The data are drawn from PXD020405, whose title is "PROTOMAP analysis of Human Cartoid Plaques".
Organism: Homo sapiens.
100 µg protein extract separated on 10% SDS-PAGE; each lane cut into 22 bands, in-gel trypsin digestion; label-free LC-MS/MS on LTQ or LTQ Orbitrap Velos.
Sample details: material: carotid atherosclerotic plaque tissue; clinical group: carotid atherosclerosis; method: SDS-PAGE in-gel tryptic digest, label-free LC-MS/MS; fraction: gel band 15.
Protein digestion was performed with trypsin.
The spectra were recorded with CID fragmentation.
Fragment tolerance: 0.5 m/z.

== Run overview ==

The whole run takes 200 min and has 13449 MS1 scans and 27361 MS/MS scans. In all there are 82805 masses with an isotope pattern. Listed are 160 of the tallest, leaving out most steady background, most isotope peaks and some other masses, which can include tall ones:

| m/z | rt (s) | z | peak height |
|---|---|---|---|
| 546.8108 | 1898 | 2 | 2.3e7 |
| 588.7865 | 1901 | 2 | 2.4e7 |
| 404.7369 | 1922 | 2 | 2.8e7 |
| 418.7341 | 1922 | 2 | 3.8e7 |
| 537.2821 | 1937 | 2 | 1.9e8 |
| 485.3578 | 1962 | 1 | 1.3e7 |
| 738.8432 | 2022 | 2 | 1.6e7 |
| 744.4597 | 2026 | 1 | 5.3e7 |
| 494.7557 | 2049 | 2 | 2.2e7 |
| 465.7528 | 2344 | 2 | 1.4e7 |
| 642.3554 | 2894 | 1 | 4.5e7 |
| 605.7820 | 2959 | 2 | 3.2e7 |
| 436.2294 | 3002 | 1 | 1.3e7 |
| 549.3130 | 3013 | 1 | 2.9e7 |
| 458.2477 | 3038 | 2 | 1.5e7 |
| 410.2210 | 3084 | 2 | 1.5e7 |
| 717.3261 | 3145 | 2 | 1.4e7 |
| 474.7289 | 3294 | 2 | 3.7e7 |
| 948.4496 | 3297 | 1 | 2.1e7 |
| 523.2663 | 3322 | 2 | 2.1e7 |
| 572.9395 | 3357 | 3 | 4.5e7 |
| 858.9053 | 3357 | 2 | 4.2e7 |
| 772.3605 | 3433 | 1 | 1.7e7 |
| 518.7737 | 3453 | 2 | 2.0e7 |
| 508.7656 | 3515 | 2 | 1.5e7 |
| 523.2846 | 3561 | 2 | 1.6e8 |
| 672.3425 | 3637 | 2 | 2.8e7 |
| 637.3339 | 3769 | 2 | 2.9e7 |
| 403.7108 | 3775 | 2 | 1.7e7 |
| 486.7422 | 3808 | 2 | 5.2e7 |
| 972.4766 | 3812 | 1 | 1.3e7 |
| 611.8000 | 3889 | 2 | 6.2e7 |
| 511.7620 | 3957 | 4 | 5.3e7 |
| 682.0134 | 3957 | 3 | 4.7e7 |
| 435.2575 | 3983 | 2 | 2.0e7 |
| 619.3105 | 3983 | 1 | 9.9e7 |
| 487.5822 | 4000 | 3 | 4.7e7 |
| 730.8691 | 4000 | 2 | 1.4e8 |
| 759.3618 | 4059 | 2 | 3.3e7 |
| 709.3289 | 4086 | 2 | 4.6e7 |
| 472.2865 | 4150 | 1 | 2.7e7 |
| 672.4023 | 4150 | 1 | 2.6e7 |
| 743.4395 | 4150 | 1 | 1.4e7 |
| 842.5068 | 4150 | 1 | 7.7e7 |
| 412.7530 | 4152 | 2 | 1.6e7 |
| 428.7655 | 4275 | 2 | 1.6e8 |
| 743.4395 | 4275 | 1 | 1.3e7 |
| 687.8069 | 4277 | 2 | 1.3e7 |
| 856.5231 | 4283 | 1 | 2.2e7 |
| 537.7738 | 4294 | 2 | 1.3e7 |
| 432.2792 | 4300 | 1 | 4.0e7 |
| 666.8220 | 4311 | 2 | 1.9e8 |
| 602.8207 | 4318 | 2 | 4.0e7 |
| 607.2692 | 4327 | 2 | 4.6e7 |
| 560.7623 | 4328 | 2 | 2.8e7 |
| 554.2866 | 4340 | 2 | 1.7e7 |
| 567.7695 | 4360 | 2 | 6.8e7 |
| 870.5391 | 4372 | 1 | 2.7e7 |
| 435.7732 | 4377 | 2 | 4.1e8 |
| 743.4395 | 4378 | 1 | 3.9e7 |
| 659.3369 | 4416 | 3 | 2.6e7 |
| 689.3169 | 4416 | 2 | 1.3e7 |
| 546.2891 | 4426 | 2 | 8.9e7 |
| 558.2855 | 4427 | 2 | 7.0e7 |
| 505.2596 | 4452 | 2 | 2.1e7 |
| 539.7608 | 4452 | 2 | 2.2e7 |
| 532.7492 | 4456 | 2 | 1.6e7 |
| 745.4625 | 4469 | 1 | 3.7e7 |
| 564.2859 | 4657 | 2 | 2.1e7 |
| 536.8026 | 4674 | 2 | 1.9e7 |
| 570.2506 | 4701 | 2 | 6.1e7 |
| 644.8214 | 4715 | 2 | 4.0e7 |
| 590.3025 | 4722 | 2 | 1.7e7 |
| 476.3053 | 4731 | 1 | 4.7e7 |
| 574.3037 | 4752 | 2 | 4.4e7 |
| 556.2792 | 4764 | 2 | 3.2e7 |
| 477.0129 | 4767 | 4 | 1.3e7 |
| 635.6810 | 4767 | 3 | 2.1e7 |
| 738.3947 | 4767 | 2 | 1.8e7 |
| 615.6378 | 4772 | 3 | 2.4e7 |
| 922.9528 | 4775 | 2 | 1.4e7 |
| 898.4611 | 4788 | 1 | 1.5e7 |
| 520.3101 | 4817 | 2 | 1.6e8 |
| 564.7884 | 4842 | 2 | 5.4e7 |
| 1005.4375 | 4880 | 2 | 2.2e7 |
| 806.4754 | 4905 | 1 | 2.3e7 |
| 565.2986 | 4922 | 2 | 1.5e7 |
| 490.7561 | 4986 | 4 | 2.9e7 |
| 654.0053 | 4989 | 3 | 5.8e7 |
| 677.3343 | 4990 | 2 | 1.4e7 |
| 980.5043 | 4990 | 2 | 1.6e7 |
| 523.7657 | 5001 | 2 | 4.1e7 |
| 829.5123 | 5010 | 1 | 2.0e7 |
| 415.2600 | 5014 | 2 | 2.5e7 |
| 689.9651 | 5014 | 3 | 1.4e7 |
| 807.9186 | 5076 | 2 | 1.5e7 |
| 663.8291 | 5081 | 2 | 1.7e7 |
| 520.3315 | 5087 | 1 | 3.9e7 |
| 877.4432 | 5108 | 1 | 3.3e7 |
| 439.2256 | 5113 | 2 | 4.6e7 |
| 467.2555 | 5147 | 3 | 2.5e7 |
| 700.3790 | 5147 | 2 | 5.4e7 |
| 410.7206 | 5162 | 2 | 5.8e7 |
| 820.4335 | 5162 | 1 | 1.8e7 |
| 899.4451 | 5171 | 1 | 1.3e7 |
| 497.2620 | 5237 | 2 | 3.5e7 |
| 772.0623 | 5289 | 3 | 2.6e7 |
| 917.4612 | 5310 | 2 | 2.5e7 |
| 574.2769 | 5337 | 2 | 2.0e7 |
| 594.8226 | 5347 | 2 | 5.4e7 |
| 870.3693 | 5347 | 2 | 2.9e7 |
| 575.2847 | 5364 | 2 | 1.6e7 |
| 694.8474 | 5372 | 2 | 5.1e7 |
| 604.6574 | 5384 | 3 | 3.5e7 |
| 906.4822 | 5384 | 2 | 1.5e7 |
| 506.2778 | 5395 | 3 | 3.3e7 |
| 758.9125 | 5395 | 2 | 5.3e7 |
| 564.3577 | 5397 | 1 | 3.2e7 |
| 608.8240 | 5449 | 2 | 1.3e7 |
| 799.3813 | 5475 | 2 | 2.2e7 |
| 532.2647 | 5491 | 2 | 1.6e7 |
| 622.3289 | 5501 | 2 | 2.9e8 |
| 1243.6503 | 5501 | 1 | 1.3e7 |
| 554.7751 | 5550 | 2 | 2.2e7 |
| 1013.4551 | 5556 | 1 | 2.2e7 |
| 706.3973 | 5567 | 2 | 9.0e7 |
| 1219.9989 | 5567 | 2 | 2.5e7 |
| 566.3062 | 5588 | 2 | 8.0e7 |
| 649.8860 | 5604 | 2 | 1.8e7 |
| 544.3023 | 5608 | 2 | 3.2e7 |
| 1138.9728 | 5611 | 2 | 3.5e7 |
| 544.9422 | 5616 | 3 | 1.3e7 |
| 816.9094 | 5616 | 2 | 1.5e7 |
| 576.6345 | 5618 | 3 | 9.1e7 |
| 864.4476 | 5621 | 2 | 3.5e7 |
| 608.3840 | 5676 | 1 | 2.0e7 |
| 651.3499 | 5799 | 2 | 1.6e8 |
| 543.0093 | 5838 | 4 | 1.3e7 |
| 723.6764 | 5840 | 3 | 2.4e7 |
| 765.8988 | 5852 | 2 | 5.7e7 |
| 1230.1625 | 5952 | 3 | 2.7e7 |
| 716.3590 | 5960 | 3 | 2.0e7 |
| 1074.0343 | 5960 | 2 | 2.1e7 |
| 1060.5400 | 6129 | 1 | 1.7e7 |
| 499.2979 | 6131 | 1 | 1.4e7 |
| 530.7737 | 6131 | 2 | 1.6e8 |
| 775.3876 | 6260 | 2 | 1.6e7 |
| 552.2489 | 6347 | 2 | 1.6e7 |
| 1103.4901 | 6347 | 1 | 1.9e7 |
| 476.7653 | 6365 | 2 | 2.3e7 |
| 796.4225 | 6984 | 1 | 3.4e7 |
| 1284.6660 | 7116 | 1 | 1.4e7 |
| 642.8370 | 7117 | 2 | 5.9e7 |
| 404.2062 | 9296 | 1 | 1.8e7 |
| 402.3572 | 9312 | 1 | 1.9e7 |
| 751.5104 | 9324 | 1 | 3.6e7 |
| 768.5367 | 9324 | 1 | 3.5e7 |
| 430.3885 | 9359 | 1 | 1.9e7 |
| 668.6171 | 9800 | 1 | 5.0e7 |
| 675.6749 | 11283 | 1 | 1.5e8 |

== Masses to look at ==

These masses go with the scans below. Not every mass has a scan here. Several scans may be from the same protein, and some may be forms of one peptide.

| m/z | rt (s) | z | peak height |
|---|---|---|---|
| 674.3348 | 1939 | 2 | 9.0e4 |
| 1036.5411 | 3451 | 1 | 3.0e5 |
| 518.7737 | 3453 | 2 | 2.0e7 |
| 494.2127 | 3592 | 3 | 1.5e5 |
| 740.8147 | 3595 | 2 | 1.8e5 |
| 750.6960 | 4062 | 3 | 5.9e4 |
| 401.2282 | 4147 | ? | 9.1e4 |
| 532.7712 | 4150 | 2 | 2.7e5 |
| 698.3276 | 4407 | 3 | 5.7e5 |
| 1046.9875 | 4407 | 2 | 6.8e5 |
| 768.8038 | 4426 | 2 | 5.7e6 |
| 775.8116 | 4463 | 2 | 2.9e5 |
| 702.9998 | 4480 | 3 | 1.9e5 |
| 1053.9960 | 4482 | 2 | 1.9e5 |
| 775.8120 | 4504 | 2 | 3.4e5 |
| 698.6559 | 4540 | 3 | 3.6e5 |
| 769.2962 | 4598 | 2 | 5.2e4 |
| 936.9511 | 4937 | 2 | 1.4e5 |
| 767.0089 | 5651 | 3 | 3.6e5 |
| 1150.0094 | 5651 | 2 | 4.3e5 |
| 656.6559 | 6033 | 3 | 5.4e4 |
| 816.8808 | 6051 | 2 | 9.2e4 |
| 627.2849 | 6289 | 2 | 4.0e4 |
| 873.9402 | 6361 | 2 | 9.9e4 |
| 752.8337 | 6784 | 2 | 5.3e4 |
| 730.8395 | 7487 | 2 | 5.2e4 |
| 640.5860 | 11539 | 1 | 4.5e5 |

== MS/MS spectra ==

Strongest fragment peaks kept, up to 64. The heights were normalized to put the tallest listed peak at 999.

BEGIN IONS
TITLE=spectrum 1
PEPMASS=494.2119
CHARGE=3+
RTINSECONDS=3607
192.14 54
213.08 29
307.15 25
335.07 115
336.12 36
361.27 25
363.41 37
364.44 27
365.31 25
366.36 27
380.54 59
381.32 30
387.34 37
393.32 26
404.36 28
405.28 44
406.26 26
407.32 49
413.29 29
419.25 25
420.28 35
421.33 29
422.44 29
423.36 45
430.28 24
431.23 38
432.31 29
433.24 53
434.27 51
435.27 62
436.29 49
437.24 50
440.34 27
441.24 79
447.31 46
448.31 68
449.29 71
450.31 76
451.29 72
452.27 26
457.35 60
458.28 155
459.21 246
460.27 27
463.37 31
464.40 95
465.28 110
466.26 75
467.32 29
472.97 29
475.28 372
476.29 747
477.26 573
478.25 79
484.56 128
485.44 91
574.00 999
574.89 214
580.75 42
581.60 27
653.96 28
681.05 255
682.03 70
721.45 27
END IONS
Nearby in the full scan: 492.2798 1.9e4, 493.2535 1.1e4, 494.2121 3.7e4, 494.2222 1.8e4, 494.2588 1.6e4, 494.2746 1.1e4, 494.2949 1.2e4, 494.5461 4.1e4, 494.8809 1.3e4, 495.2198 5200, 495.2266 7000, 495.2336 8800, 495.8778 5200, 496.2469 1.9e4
Fragment ions: 393.32 is y3 | 721.45 is y6 | 574.00 is y10²⁺ | 335.07 is b2
Call: C[+71.0371]C[+57.0215]PGRDPAC[+57.0215]FAR (confidence 90%)
Source protein: Somatomedin-B and thrombospondin type-1 domain-containing protein (SBSPON, Q8IVN8)

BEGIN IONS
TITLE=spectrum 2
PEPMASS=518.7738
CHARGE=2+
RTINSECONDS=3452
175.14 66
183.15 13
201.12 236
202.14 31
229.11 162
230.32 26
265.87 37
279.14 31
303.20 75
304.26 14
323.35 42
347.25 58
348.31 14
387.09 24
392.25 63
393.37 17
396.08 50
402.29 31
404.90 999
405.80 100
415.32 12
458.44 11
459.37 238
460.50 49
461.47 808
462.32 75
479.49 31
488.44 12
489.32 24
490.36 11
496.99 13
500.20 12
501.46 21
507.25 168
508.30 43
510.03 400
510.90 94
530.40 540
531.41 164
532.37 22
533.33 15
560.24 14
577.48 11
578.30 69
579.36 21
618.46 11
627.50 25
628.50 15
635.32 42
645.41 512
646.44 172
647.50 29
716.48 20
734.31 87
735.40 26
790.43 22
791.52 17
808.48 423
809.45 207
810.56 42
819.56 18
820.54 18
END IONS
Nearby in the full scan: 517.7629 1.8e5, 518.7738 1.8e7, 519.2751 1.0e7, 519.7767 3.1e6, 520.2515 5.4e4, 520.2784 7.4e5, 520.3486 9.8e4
Fragment ions: 175.14 is y1 | 303.20 is y2 | 402.29 is y3 | 459.37 is y4 | 530.40 is y5 | 265.87 is y5²⁺ | 645.41 is y6 | 323.35 is y6²⁺ | 808.48 is y7 | 404.90 is y7²⁺ | 461.47 is y8²⁺ | 229.11 is b2 | 392.25 is b3 | 507.25 is b4 | 578.30 is b5 | 635.32 is b6 | 734.31 is b7 | 790.43 is y7-H2O | 489.32 is b4-H2O | 716.48 is b7-H2O | 201.12 is a2 | 510.03 is precursor-H2O²⁺ | 393.37 is b3 13C | 460.50 is y4 13C | 508.30 is b4 13C | 531.41 is y5 13C | 579.36 is b5 13C | 646.44 is y6 13C | 735.40 is b7 13C | 809.45 is y7 13C
Call: DLYDAGVKR (confidence 99%)
Source protein: Annexin A2 (ANXA2, P07355) (or a close relative)

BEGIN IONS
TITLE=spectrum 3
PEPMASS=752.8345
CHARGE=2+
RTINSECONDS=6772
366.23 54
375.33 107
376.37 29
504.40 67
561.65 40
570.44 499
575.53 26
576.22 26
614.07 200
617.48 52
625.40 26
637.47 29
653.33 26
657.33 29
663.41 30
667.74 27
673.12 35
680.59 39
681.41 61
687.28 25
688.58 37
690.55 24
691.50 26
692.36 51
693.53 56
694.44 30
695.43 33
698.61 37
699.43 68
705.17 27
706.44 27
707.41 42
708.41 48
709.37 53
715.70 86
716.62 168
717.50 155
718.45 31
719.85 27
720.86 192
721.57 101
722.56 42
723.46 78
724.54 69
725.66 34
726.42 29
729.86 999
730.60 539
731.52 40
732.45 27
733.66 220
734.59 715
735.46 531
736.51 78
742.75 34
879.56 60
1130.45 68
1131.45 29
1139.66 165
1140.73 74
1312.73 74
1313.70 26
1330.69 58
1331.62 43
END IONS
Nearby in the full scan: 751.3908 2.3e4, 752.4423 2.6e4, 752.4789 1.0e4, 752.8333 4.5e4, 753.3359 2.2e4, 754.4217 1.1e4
Fragment ions: 375.33 is y3 | 504.40 is y4 | 617.48 is y5 | 879.56 is y7 | 1139.66 is y9 | 570.44 is y9²⁺ | 614.07 is y10²⁺ | 695.43 is y11²⁺ | 366.23 is b3 | 1130.45 is b9 | 1330.69 is b11 | 723.46 is b6-H2O | 1312.73 is b11-H2O | 376.37 is y3 13C | 1131.45 is b9 13C | 1140.73 is y9 13C | 1313.70 is b11-H2O 13C | 1331.62 is b11 13C
Call: [+27.9949]-SYSPYDM[+15.9949]LESIR (confidence 55%); else S[+27.9949]YSPYDM[+15.9949]LESIR (confidence 25%)
Same sequence; the site is what is uncertain.
Source protein: Annexin A2 (ANXA2, P07355) (or a close relative), if the peptide is right

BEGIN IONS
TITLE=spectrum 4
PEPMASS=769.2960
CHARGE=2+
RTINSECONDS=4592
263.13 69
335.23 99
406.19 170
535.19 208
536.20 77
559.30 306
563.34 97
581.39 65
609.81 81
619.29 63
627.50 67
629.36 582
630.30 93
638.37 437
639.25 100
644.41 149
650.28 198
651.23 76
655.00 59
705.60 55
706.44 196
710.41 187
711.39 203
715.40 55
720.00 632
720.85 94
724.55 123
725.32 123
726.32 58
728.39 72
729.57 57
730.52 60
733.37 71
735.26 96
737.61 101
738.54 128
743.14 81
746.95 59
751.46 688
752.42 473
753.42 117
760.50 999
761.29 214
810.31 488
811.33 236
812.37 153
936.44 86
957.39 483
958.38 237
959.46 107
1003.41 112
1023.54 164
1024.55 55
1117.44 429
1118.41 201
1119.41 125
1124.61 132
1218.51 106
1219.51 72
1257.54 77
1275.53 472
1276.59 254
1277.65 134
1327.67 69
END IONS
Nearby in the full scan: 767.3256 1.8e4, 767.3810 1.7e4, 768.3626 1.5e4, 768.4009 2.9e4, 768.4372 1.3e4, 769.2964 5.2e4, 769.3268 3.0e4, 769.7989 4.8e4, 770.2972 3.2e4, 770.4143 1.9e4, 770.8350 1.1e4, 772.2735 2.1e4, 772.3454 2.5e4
Fragment ions: 335.23 is y2 | 406.19 is y3 | 535.19 is y4 | 650.28 is y5 | 810.31 is y6 | 957.39 is y7 | 1117.44 is y8 | 559.30 is y8²⁺ | 1218.51 is y9 | 609.81 is y9²⁺ | 1275.53 is y10 | 638.37 is y10²⁺ | 720.00 is y11²⁺ | 263.13 is b2 | 581.39 is b5 | 728.39 is b6 | 1003.41 is b8 | 1257.54 is y10-H2O | 629.36 is y10-H2O²⁺ | 563.34 is b5-H2O | 710.41 is b6-H2O | 760.50 is precursor-H2O²⁺ | 536.20 is y4 13C | 651.23 is y5 13C | 811.33 is y6 13C | 958.38 is y7 13C | 1118.41 is y8 13C | 1219.51 is y9 13C | 1276.59 is y10 13C
Call: VYGTC[+57.0215]FC[+57.0215]DQ[+0.9840]AC[+57.0215]R (confidence 99%)
Source protein: Somatomedin-B and thrombospondin type-1 domain-containing protein (SBSPON, Q8IVN8)

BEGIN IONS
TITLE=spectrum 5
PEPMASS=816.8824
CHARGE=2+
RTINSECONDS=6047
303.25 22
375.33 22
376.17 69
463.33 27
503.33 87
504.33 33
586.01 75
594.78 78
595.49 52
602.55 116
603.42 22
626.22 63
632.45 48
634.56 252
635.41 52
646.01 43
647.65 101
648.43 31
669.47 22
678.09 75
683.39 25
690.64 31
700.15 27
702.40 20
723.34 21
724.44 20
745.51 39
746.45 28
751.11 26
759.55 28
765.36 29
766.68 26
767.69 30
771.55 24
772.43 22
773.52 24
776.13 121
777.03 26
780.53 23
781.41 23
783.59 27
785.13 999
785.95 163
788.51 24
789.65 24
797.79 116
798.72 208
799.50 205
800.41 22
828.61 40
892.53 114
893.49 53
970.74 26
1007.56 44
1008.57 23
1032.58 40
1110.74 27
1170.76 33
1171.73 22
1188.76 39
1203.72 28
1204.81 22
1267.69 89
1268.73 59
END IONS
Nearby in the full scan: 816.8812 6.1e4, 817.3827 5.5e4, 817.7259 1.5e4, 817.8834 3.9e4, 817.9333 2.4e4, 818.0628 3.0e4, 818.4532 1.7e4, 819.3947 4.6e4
Fragment ions: 303.25 is y2 | 503.33 is y4 | 632.45 is y5 | 745.51 is y6 | 892.53 is y7 | 1007.56 is y8 | 1170.76 is y9 | 1267.69 is y10 | 634.56 is y10²⁺ | 463.33 is b4 | 626.22 is b5 | 723.34 is b6-H2O | 893.49 is y7 13C | 1008.57 is y8 13C | 1171.73 is y9 13C | 1268.73 is y10 13C
Call: [+27.9949]-SYSPYDM[+15.9949]LESIRK (confidence 75%); else S[+27.9949]YSPYDM[+15.9949]LESIRK (confidence 10%)
Same sequence; the site is what is uncertain.
Source protein: Annexin A2 (ANXA2, P07355) (or a close relative)

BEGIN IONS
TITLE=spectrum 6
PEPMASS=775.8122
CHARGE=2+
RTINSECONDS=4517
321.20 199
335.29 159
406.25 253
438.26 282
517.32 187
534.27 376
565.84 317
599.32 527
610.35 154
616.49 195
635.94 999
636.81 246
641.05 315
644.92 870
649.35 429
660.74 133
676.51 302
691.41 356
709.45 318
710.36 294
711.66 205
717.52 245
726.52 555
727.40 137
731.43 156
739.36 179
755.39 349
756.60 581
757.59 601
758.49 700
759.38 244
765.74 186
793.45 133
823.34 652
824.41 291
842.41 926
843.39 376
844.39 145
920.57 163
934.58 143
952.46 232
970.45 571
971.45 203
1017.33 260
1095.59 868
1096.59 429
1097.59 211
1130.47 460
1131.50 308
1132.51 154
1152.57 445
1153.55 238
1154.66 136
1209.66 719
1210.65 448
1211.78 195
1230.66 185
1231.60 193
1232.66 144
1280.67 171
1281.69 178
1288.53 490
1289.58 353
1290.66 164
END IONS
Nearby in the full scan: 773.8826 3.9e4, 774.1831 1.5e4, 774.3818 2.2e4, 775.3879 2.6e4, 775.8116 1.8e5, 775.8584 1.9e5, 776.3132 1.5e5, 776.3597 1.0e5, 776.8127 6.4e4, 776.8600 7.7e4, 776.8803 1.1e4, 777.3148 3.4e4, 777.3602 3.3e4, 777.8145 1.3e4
Relative to scan 4, the neutral mass is about 13.03 Da heavier. The peaks in common include scan 4's y2 and y3. Moved by the same mass, divided by the ion's charge: that scan's y6 to 823.34, y7 to 970.45, y8 to 1130.47, y8²⁺ to 565.84, y9 to 1231.60.
Fragment ions: 335.29 is y2 | 406.25 is y3 | 534.27 is y4 | 649.35 is y5 | 823.34 is y6 | 970.45 is y7 | 1130.47 is y8 | 565.84 is y8²⁺ | 1231.60 is y9 | 616.49 is y9²⁺ | 1288.53 is y10 | 644.92 is y10²⁺ | 726.52 is y11²⁺ | 1017.33 is b8 | 517.32 is y4-NH3 | 952.46 is y7-H2O | 824.41 is y6 13C | 971.45 is y7 13C | 1131.50 is y8 13C | 1232.66 is y9 13C | 1289.58 is y10 13C
Call: VYGTC[+57.0215]FC[+71.0371]DQAC[+57.0215]R (confidence 90%)
Source protein: Somatomedin-B and thrombospondin type-1 domain-containing protein (SBSPON, Q8IVN8)

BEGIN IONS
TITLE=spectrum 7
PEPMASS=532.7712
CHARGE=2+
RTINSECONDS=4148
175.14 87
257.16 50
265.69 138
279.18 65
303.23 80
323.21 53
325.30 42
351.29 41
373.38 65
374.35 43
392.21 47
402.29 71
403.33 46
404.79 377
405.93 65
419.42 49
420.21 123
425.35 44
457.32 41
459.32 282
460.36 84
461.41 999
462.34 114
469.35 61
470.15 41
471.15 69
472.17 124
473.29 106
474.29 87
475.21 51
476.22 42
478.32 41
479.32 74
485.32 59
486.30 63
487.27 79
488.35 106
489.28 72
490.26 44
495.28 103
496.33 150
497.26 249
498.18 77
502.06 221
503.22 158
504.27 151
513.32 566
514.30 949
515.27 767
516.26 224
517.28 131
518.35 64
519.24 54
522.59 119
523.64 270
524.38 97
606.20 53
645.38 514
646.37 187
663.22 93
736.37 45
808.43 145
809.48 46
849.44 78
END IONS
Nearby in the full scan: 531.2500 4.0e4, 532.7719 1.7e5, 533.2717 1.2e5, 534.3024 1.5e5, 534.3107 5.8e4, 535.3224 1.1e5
Compared with scan 2, this peptide measures about 27.99 Da heavier. Recurring here: that scan's y1, y2, y4, y5²⁺, y6, y7, y7²⁺ and y8²⁺. Moved by the same mass: scan 2's b2 to 257.16, b3 to 420.21, b5 to 606.20, b6 to 663.22.
Fragment ions: 175.14 is y1 | 303.23 is y2 | 459.32 is y4 | 265.69 is y5²⁺ | 645.38 is y6 | 808.43 is y7 | 404.79 is y7²⁺ | 461.41 is y8²⁺ | 257.16 is b2 | 420.21 is b3 | 606.20 is b5 | 663.22 is b6 | 513.32 is y5-NH3 | 392.21 is a3 | 523.64 is precursor-H2O²⁺ | 460.36 is y4 13C | 646.37 is y6 13C | 809.48 is y7 13C
Call: [+27.9949]-DLYDAGVKR (confidence 75%)
Source protein: Annexin A2 (ANXA2, P07355) (or a close relative), if the peptide is right

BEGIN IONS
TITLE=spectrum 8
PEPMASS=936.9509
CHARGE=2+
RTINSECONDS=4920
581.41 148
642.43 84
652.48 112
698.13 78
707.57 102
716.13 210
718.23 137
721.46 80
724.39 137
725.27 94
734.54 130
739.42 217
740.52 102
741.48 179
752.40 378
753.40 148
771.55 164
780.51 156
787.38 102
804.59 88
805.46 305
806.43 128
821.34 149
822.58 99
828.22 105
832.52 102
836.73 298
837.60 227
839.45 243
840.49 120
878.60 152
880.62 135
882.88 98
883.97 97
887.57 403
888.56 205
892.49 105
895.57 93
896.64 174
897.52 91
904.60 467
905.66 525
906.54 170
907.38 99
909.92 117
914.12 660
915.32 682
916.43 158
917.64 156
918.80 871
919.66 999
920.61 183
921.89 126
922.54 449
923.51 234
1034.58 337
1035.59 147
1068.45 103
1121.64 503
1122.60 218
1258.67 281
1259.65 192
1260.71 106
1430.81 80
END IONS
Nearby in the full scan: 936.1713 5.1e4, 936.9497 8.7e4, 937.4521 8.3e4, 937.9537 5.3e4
Fragment ions: 581.41 is y5 | 652.48 is y6 | 739.42 is y7 | 1034.58 is y10 | 1121.64 is y11 | 1258.67 is y12 | 1430.81 is y14 | 716.13 is y14²⁺ | 780.51 is y15²⁺ | 880.62 is y17²⁺ | 752.40 is b7 | 839.45 is b8 | 821.34 is b8-H2O | 922.54 is b9-H2O | 724.39 is a7 | 740.52 is y7 13C | 753.40 is b7 13C | 840.49 is b8 13C | 923.51 is b9-H2O 13C | 1035.59 is y10 13C | 1122.60 is y11 13C | 1259.65 is y12 13C
Call: LSLEGDHSTPPSAYGS[+27.9949]VK (confidence 75%); else LSLEGDHSTPPS[+27.9949]AYGSVK (confidence 5%)
Same sequence; the site is what is uncertain.
Source protein: Annexin A2 (ANXA2, P07355) (or a close relative)

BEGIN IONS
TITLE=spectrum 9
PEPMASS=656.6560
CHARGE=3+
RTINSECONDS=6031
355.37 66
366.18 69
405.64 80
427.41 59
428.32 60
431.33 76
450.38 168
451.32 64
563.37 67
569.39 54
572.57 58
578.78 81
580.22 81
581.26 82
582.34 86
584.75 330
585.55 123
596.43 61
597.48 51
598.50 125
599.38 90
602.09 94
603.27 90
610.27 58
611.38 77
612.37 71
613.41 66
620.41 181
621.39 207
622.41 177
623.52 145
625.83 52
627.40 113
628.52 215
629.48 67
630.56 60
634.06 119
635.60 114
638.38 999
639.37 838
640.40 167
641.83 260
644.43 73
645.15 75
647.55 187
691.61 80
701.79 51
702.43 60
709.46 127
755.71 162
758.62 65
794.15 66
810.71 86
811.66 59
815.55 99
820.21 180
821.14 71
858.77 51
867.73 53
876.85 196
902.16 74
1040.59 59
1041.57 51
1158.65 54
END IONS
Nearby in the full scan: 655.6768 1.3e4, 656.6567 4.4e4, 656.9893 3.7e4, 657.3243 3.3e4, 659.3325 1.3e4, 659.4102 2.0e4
Fragment ions: 450.38 is y3 | 709.46 is y6 | 355.37 is y6²⁺ | 1040.59 is y9 | 634.06 is y11²⁺ | 755.71 is y13²⁺ | 820.21 is y14²⁺ | 876.85 is y15²⁺ | 584.75 is y15³⁺ | 815.55 is b7 | 1158.65 is b10 | 580.22 is b10²⁺ | 569.39 is b5-H2O | 621.39 is b11-H2O²⁺ | 451.32 is y3 13C
Call: TDLEKDIIS[+27.9949]DTSGDFRK (confidence 85%)
Source protein: Annexin A2 (ANXA2, P07355) (or a close relative)

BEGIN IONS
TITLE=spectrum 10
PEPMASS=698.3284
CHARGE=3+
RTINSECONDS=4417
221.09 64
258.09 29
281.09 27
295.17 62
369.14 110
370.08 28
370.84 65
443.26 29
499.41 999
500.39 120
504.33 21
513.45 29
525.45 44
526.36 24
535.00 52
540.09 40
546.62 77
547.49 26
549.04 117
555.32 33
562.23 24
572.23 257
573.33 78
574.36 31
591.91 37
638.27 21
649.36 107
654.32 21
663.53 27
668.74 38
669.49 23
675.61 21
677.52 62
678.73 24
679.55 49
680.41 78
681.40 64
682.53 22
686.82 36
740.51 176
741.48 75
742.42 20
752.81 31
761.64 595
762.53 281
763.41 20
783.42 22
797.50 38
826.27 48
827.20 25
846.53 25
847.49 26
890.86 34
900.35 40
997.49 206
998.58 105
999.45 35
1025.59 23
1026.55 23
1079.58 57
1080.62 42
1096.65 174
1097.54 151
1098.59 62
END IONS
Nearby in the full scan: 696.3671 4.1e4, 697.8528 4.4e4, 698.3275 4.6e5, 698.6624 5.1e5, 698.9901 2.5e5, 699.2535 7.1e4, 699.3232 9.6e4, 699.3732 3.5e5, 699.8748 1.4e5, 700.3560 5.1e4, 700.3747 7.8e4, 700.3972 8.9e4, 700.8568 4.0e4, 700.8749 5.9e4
Fragment ions: 740.51 is y6 | 997.49 is y8 | 499.41 is y8²⁺ | 535.00 is y9²⁺ | 591.91 is y11²⁺ | 761.64 is y14²⁺ | 443.26 is b4 | 572.23 is b5 | 669.49 is b6 | 797.50 is b7 | 1025.59 is b10 | 1096.65 is b11 | 549.04 is b11²⁺ | 573.33 is b5 13C | 741.48 is y6 13C | 998.58 is y8 13C | 1097.54 is b11 13C
Call: SVQQEPQNGGAPC[+57.0215]PPLEER (confidence 99%)
Source protein: Somatomedin-B and thrombospondin type-1 domain-containing protein (SBSPON, Q8IVN8)

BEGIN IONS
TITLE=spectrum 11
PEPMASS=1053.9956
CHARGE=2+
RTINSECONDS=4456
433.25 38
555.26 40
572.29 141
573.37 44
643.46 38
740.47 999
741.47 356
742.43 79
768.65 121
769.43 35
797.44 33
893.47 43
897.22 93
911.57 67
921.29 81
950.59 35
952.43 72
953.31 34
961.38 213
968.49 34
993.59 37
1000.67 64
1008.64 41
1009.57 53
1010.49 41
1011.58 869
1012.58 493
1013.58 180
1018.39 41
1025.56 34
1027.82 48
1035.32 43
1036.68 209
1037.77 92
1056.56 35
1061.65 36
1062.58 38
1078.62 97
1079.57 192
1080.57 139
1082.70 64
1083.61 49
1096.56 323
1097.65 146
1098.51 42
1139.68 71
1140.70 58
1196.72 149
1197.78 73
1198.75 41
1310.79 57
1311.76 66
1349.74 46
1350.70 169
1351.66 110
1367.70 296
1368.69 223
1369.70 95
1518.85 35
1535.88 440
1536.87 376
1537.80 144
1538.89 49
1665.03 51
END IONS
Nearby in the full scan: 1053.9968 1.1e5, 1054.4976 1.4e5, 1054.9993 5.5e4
Relative to scan 10, this peptide measures about 14.01 Da heavier. The peaks in common include scan 10's b5, b7, b10, b11 and y6. Shifted by that mass, divided by the ion's charge: scan 10's y8 to 1011.58, y14²⁺ to 768.65.
Fragment ions: 433.25 is y3 | 643.46 is y5 | 740.47 is y6 | 1011.58 is y8 | 1082.70 is y9 | 1139.68 is y10 | 1196.72 is y11 | 1310.79 is y12 | 1535.88 is y14 | 768.65 is y14²⁺ | 897.22 is y16²⁺ | 961.38 is y17²⁺ | 572.29 is b5 | 797.44 is b7 | 911.57 is b8 | 968.49 is b9 | 1025.56 is b10 | 1096.56 is b11 | 1367.70 is b13 | 993.59 is y8-H2O | 1518.85 is y14-NH3 | 555.26 is b5-NH3 | 893.47 is b8-H2O | 950.59 is b9-H2O | 1008.64 is b10-NH3 | 1078.62 is b11-H2O | 1079.57 is b11-NH3 | 1349.74 is b13-H2O | 1350.70 is b13-NH3 | 573.37 is b5 13C | 741.47 is y6 13C | 1012.58 is y8 13C | 1080.57 is b11-NH3 13C | 1083.61 is y9 13C | 1097.65 is b11 13C | 1140.70 is y10 13C | 1197.78 is y11 13C | 1351.66 is b13-NH3 13C | 1368.69 is b13 13C | 1536.87 is y14 13C
Call: SVQQEPQNGGAPC[+71.0371]PPLEER (confidence 75%)
Source protein: Somatomedin-B and thrombospondin type-1 domain-containing protein (SBSPON, Q8IVN8), if the peptide is right

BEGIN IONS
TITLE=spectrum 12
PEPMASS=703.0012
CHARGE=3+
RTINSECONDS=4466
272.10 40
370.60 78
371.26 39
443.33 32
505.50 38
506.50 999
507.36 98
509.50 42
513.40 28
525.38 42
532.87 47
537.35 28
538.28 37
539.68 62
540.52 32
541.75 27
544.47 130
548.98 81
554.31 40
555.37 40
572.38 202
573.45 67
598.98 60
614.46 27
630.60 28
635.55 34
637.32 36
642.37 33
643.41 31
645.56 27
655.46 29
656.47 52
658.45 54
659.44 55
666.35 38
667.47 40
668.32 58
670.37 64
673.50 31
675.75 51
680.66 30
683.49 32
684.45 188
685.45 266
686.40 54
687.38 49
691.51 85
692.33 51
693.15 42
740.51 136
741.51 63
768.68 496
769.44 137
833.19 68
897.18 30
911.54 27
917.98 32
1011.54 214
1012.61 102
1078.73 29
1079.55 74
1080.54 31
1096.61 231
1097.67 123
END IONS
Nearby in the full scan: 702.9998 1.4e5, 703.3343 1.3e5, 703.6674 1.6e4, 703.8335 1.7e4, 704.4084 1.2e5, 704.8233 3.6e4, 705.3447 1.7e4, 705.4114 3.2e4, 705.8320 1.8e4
Against scan 10, the neutral mass is about 14.02 Da heavier. Recurring here: scan 10's b4, b5, b11, b11²⁺ and y6. Moved by the same mass, divided by the ion's charge: scan 10's y8 to 1011.54, y8²⁺ to 506.50, y11²⁺ to 598.98, y14²⁺ to 768.68.
Fragment ions: 740.51 is y6 | 1011.54 is y8 | 506.50 is y8²⁺ | 598.98 is y11²⁺ | 768.68 is y14²⁺ | 833.19 is y15²⁺ | 897.18 is y16²⁺ | 443.33 is b4 | 572.38 is b5 | 911.54 is b8 | 1096.61 is b11 | 548.98 is b11²⁺ | 684.45 is b13²⁺ | 554.31 is b5-H2O | 544.47 is a5 | 573.45 is b5 13C | 741.51 is y6 13C | 1012.61 is y8 13C | 1097.67 is b11 13C
Call: SVQQEPQNGGAPC[+71.0371]PPLEER (confidence 75%)
Source protein: Somatomedin-B and thrombospondin type-1 domain-containing protein (SBSPON, Q8IVN8), if the peptide is right

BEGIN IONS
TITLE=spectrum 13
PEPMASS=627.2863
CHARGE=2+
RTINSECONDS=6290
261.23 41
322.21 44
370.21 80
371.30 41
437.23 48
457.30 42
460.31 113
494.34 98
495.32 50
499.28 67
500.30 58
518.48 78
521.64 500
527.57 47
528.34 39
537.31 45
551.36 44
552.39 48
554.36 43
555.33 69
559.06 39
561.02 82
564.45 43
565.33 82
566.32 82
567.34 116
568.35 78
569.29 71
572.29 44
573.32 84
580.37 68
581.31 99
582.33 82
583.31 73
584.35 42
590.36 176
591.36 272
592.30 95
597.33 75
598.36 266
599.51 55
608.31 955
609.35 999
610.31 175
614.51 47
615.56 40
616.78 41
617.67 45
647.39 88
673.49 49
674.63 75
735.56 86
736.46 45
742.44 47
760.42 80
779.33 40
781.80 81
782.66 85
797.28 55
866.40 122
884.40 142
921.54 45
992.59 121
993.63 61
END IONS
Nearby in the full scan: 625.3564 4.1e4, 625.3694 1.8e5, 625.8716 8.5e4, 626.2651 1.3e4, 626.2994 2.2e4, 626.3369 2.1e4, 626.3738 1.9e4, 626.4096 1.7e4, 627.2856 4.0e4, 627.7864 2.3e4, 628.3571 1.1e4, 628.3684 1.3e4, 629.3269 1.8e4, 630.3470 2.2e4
Fragment ions: 322.21 is y2 | 437.23 is y3 | 494.34 is y4 | 581.31 is y5 | 797.28 is y7 | 884.40 is y8 | 370.21 is b3 | 457.30 is b4 | 572.29 is b5 | 673.49 is b6 | 760.42 is b7 | 779.33 is y7-H2O | 866.40 is y8-H2O | 554.36 is b5-H2O | 742.44 is b7-H2O
Call: [+27.9949]-DIISDTSGDFR (confidence 35%)
Source protein: Annexin A2 (ANXA2, P07355) (or a close relative), if the peptide is right

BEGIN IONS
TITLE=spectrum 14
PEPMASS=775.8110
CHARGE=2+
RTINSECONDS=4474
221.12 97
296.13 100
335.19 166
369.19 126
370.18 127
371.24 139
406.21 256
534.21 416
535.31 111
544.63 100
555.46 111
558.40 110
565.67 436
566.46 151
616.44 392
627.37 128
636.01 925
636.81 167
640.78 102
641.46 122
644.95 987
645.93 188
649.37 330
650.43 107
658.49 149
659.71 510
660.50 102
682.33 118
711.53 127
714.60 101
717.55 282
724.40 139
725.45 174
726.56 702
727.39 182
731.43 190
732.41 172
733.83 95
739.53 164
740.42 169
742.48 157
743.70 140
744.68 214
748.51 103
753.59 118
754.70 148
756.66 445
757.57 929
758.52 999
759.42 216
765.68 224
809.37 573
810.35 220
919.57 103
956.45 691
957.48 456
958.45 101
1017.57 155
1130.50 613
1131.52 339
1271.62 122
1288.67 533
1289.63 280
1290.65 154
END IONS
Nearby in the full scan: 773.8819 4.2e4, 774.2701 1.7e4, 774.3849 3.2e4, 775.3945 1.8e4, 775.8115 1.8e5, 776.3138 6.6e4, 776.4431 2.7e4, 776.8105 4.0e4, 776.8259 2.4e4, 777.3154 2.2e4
Same precursor as scan 6. A modification may sit on another residue here, which would move the fragments between the two sites. The peaks in common include that scan's y4, y5, y8, y8²⁺, y9²⁺, y10, y10²⁺ and y11²⁺.
Fragment ions: 335.19 is y2 | 406.21 is y3 | 534.21 is y4 | 649.37 is y5 | 809.37 is y6 | 956.45 is y7 | 1130.50 is y8 | 565.67 is y8²⁺ | 616.44 is y9²⁺ | 1288.67 is y10 | 644.95 is y10²⁺ | 726.56 is y11²⁺ | 742.48 is b6 | 1017.57 is b8 | 724.40 is b6-H2O | 535.31 is y4 13C | 650.43 is y5 13C | 810.35 is y6 13C | 957.48 is y7 13C | 1131.52 is y8 13C | 1289.63 is y10 13C
Call: VYGTC[+71.0371]FC[+57.0215]DQAC[+57.0215]R (confidence 90%)
Source protein: Somatomedin-B and thrombospondin type-1 domain-containing protein (SBSPON, Q8IVN8)

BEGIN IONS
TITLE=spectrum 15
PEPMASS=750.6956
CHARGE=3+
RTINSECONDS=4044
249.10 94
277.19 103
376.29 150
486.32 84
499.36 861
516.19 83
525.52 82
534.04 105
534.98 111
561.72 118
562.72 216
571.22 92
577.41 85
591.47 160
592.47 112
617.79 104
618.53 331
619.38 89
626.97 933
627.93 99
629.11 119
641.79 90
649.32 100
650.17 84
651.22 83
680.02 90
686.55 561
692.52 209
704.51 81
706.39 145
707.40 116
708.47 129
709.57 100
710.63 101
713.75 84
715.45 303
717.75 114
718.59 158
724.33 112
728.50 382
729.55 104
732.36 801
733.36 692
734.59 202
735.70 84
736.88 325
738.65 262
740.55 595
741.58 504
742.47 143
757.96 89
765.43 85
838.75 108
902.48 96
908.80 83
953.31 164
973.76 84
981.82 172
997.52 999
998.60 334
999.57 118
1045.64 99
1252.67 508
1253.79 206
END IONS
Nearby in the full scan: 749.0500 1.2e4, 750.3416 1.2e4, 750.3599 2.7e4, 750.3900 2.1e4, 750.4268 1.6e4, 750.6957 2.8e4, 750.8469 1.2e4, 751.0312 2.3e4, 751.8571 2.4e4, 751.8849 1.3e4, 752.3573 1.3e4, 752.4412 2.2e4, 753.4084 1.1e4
Fragment ions: 740.55 is y6 | 997.52 is y8 | 499.36 is y8²⁺ | 728.50 is b6 | 591.47 is b11²⁺ | 1252.67 is b12 | 626.97 is b12²⁺ | 973.76 is b18²⁺ | 729.55 is b6 13C | 998.60 is y8 13C | 1253.79 is b12 13C
Call: RSVQQEPQNGGAPC[+57.0215]PPLEER as its M+1 isotope (confidence 90%)
Source protein: Somatomedin-B and thrombospondin type-1 domain-containing protein (SBSPON, Q8IVN8)

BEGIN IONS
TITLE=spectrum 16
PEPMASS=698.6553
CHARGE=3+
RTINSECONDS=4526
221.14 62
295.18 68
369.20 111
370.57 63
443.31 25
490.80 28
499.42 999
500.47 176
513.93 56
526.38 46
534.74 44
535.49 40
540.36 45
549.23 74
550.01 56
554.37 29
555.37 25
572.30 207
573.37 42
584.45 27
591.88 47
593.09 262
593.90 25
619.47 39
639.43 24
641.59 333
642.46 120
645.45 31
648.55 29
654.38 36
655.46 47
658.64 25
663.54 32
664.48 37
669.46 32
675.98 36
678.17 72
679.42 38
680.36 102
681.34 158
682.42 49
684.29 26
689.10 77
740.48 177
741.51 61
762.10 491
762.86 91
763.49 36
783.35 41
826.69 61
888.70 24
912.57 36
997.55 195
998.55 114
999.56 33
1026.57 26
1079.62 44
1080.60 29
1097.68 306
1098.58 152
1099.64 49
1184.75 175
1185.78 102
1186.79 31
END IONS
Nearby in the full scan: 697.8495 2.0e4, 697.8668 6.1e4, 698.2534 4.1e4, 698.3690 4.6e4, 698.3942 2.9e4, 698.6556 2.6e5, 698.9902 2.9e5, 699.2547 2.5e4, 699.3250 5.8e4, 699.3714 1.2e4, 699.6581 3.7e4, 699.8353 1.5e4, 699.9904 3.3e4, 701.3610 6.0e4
Relative to scan 10, this peptide measures about 0.98 Da heavier. The peaks in common include scan 10's b5, b6, y6, y8, y8²⁺, y9²⁺, y11²⁺ and y14²⁺.
Fragment ions: 740.48 is y6 | 997.55 is y8 | 499.42 is y8²⁺ | 534.74 is y9²⁺ | 591.88 is y11²⁺ | 762.10 is y14²⁺ | 826.69 is y15²⁺ | 443.31 is b4 | 572.30 is b5 | 669.46 is b6 | 912.57 is b8 | 1026.57 is b10 | 513.93 is b10²⁺ | 1097.68 is b11 | 573.37 is b5 13C | 741.51 is y6 13C | 998.55 is y8 13C | 1098.58 is b11 13C
Call: SVQQEPQN[+0.9840]GGAPC[+57.0215]PPLEER (confidence 80%); else SVQQEPQ[+0.9840]NGGAPC[+57.0215]PPLEER (confidence 10%)
Same sequence; the site is what is uncertain.
Source protein: Somatomedin-B and thrombospondin type-1 domain-containing protein (SBSPON, Q8IVN8)

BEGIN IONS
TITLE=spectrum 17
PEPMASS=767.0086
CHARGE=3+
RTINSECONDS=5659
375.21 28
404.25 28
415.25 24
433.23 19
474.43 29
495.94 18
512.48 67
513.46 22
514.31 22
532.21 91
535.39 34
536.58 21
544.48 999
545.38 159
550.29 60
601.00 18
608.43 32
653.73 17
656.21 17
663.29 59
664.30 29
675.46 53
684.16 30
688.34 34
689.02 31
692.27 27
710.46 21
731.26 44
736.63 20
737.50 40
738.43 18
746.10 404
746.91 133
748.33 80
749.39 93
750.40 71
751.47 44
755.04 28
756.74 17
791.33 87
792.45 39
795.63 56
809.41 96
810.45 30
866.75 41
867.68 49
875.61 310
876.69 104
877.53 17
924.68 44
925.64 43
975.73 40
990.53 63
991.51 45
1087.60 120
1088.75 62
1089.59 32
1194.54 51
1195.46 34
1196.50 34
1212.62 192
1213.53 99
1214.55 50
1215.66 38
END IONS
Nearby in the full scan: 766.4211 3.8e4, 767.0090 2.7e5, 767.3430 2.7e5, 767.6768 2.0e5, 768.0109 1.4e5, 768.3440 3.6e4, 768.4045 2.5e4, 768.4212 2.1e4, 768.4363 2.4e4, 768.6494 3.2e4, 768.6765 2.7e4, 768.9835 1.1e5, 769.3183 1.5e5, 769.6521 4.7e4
Fragment ions: 375.21 is y3 | 474.43 is y4 | 675.46 is y6 | 990.53 is y9 | 1087.60 is y10 | 544.48 is y10²⁺ | 608.43 is y11²⁺ | 688.34 is y12²⁺ | 746.10 is y13²⁺ | 795.63 is y14²⁺ | 875.61 is y15²⁺ | 975.73 is y17²⁺ | 550.29 is b5 | 710.46 is b6 | 809.41 is b7 | 1212.62 is b10 | 532.21 is b5-H2O | 692.27 is b6-H2O | 791.33 is b7-H2O | 1194.54 is b10-H2O | 792.45 is b7-H2O 13C | 810.45 is b7 13C | 991.51 is y9 13C | 1088.75 is y10 13C | 1213.53 is b10 13C
Call: EGYTVC[+57.0215]VDC[+57.0215]QPPAM[+15.9949]NSVSLR (confidence 98%)
Source protein: Somatomedin-B and thrombospondin type-1 domain-containing protein (SBSPON, Q8IVN8)

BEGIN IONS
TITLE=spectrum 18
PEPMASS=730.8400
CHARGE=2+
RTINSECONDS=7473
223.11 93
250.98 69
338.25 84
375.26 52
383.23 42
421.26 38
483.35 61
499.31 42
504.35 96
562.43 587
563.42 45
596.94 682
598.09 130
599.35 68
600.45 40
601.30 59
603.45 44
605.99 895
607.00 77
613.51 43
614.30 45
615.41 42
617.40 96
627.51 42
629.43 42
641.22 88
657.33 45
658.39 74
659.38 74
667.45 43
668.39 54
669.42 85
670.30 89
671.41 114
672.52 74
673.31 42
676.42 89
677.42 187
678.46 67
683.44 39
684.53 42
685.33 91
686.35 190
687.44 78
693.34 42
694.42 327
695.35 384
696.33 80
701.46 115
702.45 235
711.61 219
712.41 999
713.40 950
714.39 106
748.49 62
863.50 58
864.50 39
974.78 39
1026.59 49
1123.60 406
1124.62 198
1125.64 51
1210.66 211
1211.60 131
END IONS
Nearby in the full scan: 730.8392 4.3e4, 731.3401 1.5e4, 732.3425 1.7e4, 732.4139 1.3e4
Fragment ions: 375.26 is y3 | 504.35 is y4 | 617.40 is y5 | 748.49 is y6 | 863.50 is y7 | 1026.59 is y8 | 1123.60 is y9 | 562.43 is y9²⁺ | 1210.66 is y10 | 605.99 is y10²⁺ | 338.25 is b3 | 599.35 is y5-H2O | 596.94 is y10-H2O²⁺ | 695.35 is b6-H2O | 223.11 is a2 | 685.33 is a6 | 864.50 is y7 13C | 1124.62 is y9 13C | 1211.60 is y10 13C
Call: SYSPYDMLESIR (confidence 99%)
Source protein: Annexin A2 (ANXA2, P07355) (or a close relative)

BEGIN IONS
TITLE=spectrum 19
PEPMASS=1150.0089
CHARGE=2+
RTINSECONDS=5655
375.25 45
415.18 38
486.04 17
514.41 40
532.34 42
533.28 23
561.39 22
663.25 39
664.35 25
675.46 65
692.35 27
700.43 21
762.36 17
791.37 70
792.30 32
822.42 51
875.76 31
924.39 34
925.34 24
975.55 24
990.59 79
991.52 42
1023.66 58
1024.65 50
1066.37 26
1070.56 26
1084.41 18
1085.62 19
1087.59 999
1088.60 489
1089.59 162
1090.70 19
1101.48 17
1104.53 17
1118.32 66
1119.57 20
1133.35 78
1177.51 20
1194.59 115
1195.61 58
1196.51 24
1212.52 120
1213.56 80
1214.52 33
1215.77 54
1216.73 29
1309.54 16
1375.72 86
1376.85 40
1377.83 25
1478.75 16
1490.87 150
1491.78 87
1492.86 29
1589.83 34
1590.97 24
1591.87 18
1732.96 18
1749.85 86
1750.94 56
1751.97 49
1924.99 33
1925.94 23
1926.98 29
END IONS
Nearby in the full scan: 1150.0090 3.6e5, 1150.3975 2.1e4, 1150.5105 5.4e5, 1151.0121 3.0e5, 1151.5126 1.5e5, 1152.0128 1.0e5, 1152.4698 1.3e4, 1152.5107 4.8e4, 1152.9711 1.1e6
The same neutral mass as scan 17, in a different charge state and at about the same time. Recurring here: that scan's b10, y3, y6, y9, y10 and y17²⁺.
Fragment ions: 375.25 is y3 | 561.39 is y5 | 675.46 is y6 | 822.42 is y7 | 990.59 is y9 | 1087.59 is y10 | 1215.77 is y11 | 1375.72 is y12 | 1490.87 is y13 | 1589.83 is y14 | 1749.85 is y15 | 975.55 is y17²⁺ | 924.39 is b8 | 1084.41 is b9 | 1212.52 is b10 | 1309.54 is b11 | 1924.99 is b17 | 1070.56 is y10-NH3 | 532.34 is b5-H2O | 692.35 is b6-H2O | 791.37 is b7-H2O | 1066.37 is b9-H2O | 1194.59 is b10-H2O | 792.30 is b7-H2O 13C | 925.34 is b8 13C | 991.52 is y9 13C | 1088.60 is y10 13C | 1213.56 is b10 13C | 1216.73 is y11 13C | 1376.85 is y12 13C | 1491.78 is y13 13C | 1590.97 is y14 13C | 1750.94 is y15 13C | 1925.94 is b17 13C
Call: EGYTVC[+57.0215]VDC[+57.0215]QPPAM[+15.9949]NSVSLR (confidence 99%)
Source protein: Somatomedin-B and thrombospondin type-1 domain-containing protein (SBSPON, Q8IVN8)

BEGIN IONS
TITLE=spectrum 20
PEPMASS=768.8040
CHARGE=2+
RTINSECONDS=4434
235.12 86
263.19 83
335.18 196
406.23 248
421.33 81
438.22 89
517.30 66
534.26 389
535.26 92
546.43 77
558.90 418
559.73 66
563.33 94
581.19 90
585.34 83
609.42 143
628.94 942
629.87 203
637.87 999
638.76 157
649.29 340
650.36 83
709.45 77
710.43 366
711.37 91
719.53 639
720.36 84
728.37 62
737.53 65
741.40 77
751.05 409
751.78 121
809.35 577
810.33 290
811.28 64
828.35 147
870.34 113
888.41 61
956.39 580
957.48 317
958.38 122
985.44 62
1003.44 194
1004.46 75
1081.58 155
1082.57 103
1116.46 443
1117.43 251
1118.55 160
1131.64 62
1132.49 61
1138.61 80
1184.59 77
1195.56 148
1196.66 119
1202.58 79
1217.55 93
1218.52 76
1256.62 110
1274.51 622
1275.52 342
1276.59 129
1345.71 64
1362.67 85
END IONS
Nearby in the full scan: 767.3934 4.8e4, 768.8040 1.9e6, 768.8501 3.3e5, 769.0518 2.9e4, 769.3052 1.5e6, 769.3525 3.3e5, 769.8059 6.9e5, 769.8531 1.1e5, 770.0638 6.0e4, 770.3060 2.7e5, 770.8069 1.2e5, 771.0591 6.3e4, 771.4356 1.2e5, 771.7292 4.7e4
Against scan 4, this peptide measures about 0.98 Da lighter. The peaks in common include that scan's b6, b8, y2, y3, y8²⁺, y9²⁺, y10²⁺ and y11²⁺.
Fragment ions: 335.18 is y2 | 406.23 is y3 | 534.26 is y4 | 649.29 is y5 | 809.35 is y6 | 956.39 is y7 | 1116.46 is y8 | 558.90 is y8²⁺ | 1217.55 is y9 | 609.42 is y9²⁺ | 1274.51 is y10 | 637.87 is y10²⁺ | 719.53 is y11²⁺ | 263.19 is b2 | 421.33 is b4 | 581.19 is b5 | 728.37 is b6 | 888.41 is b7 | 1003.44 is b8 | 1131.64 is b9 | 1202.58 is b10 | 1362.67 is b11 | 517.30 is y4-NH3 | 628.94 is y10-H2O²⁺ | 563.33 is b5-H2O | 870.34 is b7-H2O | 985.44 is b8-H2O | 1184.59 is b10-H2O | 235.12 is a2 | 710.43 is b6-H2O or y11-H2O²⁺ | 535.26 is y4 13C | 650.36 is y5 13C | 810.33 is y6 13C | 957.48 is y7 13C | 1004.46 is b8 13C | 1117.43 is y8 13C | 1218.52 is y9 13C | 1275.52 is y10 13C
Call: VYGTC[+57.0215]FC[+57.0215]DQAC[+57.0215]R (confidence 99%)
Source protein: Somatomedin-B and thrombospondin type-1 domain-containing protein (SBSPON, Q8IVN8)

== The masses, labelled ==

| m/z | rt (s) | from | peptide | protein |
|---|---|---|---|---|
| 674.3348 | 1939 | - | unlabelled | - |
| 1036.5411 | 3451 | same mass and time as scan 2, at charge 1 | DLYDAGVKR | ANXA2 (or a close relative) |
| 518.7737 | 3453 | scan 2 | DLYDAGVKR | ANXA2 (or a close relative) |
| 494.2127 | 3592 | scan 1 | C[+71.0371]C[+57.0215]PGRDPAC[+57.0215]FAR | SBSPON |
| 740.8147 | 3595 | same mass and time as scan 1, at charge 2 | C[+71.0371]C[+57.0215]PGRDPAC[+57.0215]FAR | SBSPON |
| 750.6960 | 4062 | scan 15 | RSVQQEPQNGGAPC[+57.0215]PPLEER as its M+1 isotope | SBSPON |
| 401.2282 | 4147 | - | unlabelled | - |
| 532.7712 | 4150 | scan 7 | [+27.9949]-DLYDAGVKR (uncertain) | ANXA2 (or a close relative), if the peptide is right |
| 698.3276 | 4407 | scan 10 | SVQQEPQNGGAPC[+57.0215]PPLEER | SBSPON |
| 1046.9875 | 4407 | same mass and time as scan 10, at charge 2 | SVQQEPQNGGAPC[+57.0215]PPLEER | SBSPON |
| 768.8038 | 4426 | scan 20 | VYGTC[+57.0215]FC[+57.0215]DQAC[+57.0215]R | SBSPON |
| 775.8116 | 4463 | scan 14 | VYGTC[+71.0371]FC[+57.0215]DQAC[+57.0215]R | SBSPON |
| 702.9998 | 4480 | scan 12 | SVQQEPQNGGAPC[+71.0371]PPLEER (uncertain) | SBSPON, if the peptide is right |
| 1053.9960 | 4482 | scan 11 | SVQQEPQNGGAPC[+71.0371]PPLEER (uncertain) | SBSPON, if the peptide is right |
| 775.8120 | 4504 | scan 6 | VYGTC[+57.0215]FC[+71.0371]DQAC[+57.0215]R | SBSPON |
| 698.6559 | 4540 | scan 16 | SVQQEPQN[+0.9840]GGAPC[+57.0215]PPLEER (site uncertain) | SBSPON |
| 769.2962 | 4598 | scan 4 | VYGTC[+57.0215]FC[+57.0215]DQ[+0.9840]AC[+57.0215]R | SBSPON |
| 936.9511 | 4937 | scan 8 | LSLEGDHSTPPSAYGS[+27.9949]VK (site uncertain) | ANXA2 (or a close relative) |
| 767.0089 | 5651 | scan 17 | EGYTVC[+57.0215]VDC[+57.0215]QPPAM[+15.9949]NSVSLR | SBSPON |
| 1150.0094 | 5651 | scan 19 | EGYTVC[+57.0215]VDC[+57.0215]QPPAM[+15.9949]NSVSLR | SBSPON |
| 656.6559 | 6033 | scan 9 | TDLEKDIIS[+27.9949]DTSGDFRK | ANXA2 (or a close relative) |
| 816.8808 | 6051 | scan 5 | [+27.9949]-SYSPYDM[+15.9949]LESIRK (site uncertain) | ANXA2 (or a close relative) |
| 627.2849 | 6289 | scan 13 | [+27.9949]-DIISDTSGDFR (only a guess) | ANXA2 (or a close relative), if the peptide is right |
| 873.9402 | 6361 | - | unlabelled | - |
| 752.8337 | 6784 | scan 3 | [+27.9949]-SYSPYDM[+15.9949]LESIR (uncertain) | ANXA2 (or a close relative), if the peptide is right |
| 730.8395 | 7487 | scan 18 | SYSPYDMLESIR | ANXA2 (or a close relative) |
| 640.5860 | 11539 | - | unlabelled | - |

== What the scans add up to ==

- Scans 1, 4, 6, 10, 14, 15, 16, 17, 19 and 20: 5 peptides of Somatomedin-B and thrombospondin type-1 domain-containing protein (SBSPON, Q8IVN8). These scans cover residues 28-39, 46-57, 99-118 and 197-216 of its 264 residues. Scans 11 and 12 may belong here too.
- Scans 2, 5, 8, 9 and 18: 5 peptides of Annexin A2 (ANXA2, P07355). These scans cover residues 11-28, 153-169, 197-205 and 234-246 of its 339 residues. Each could also come from a close relative. Scans 3, 7 and 13 may belong here too.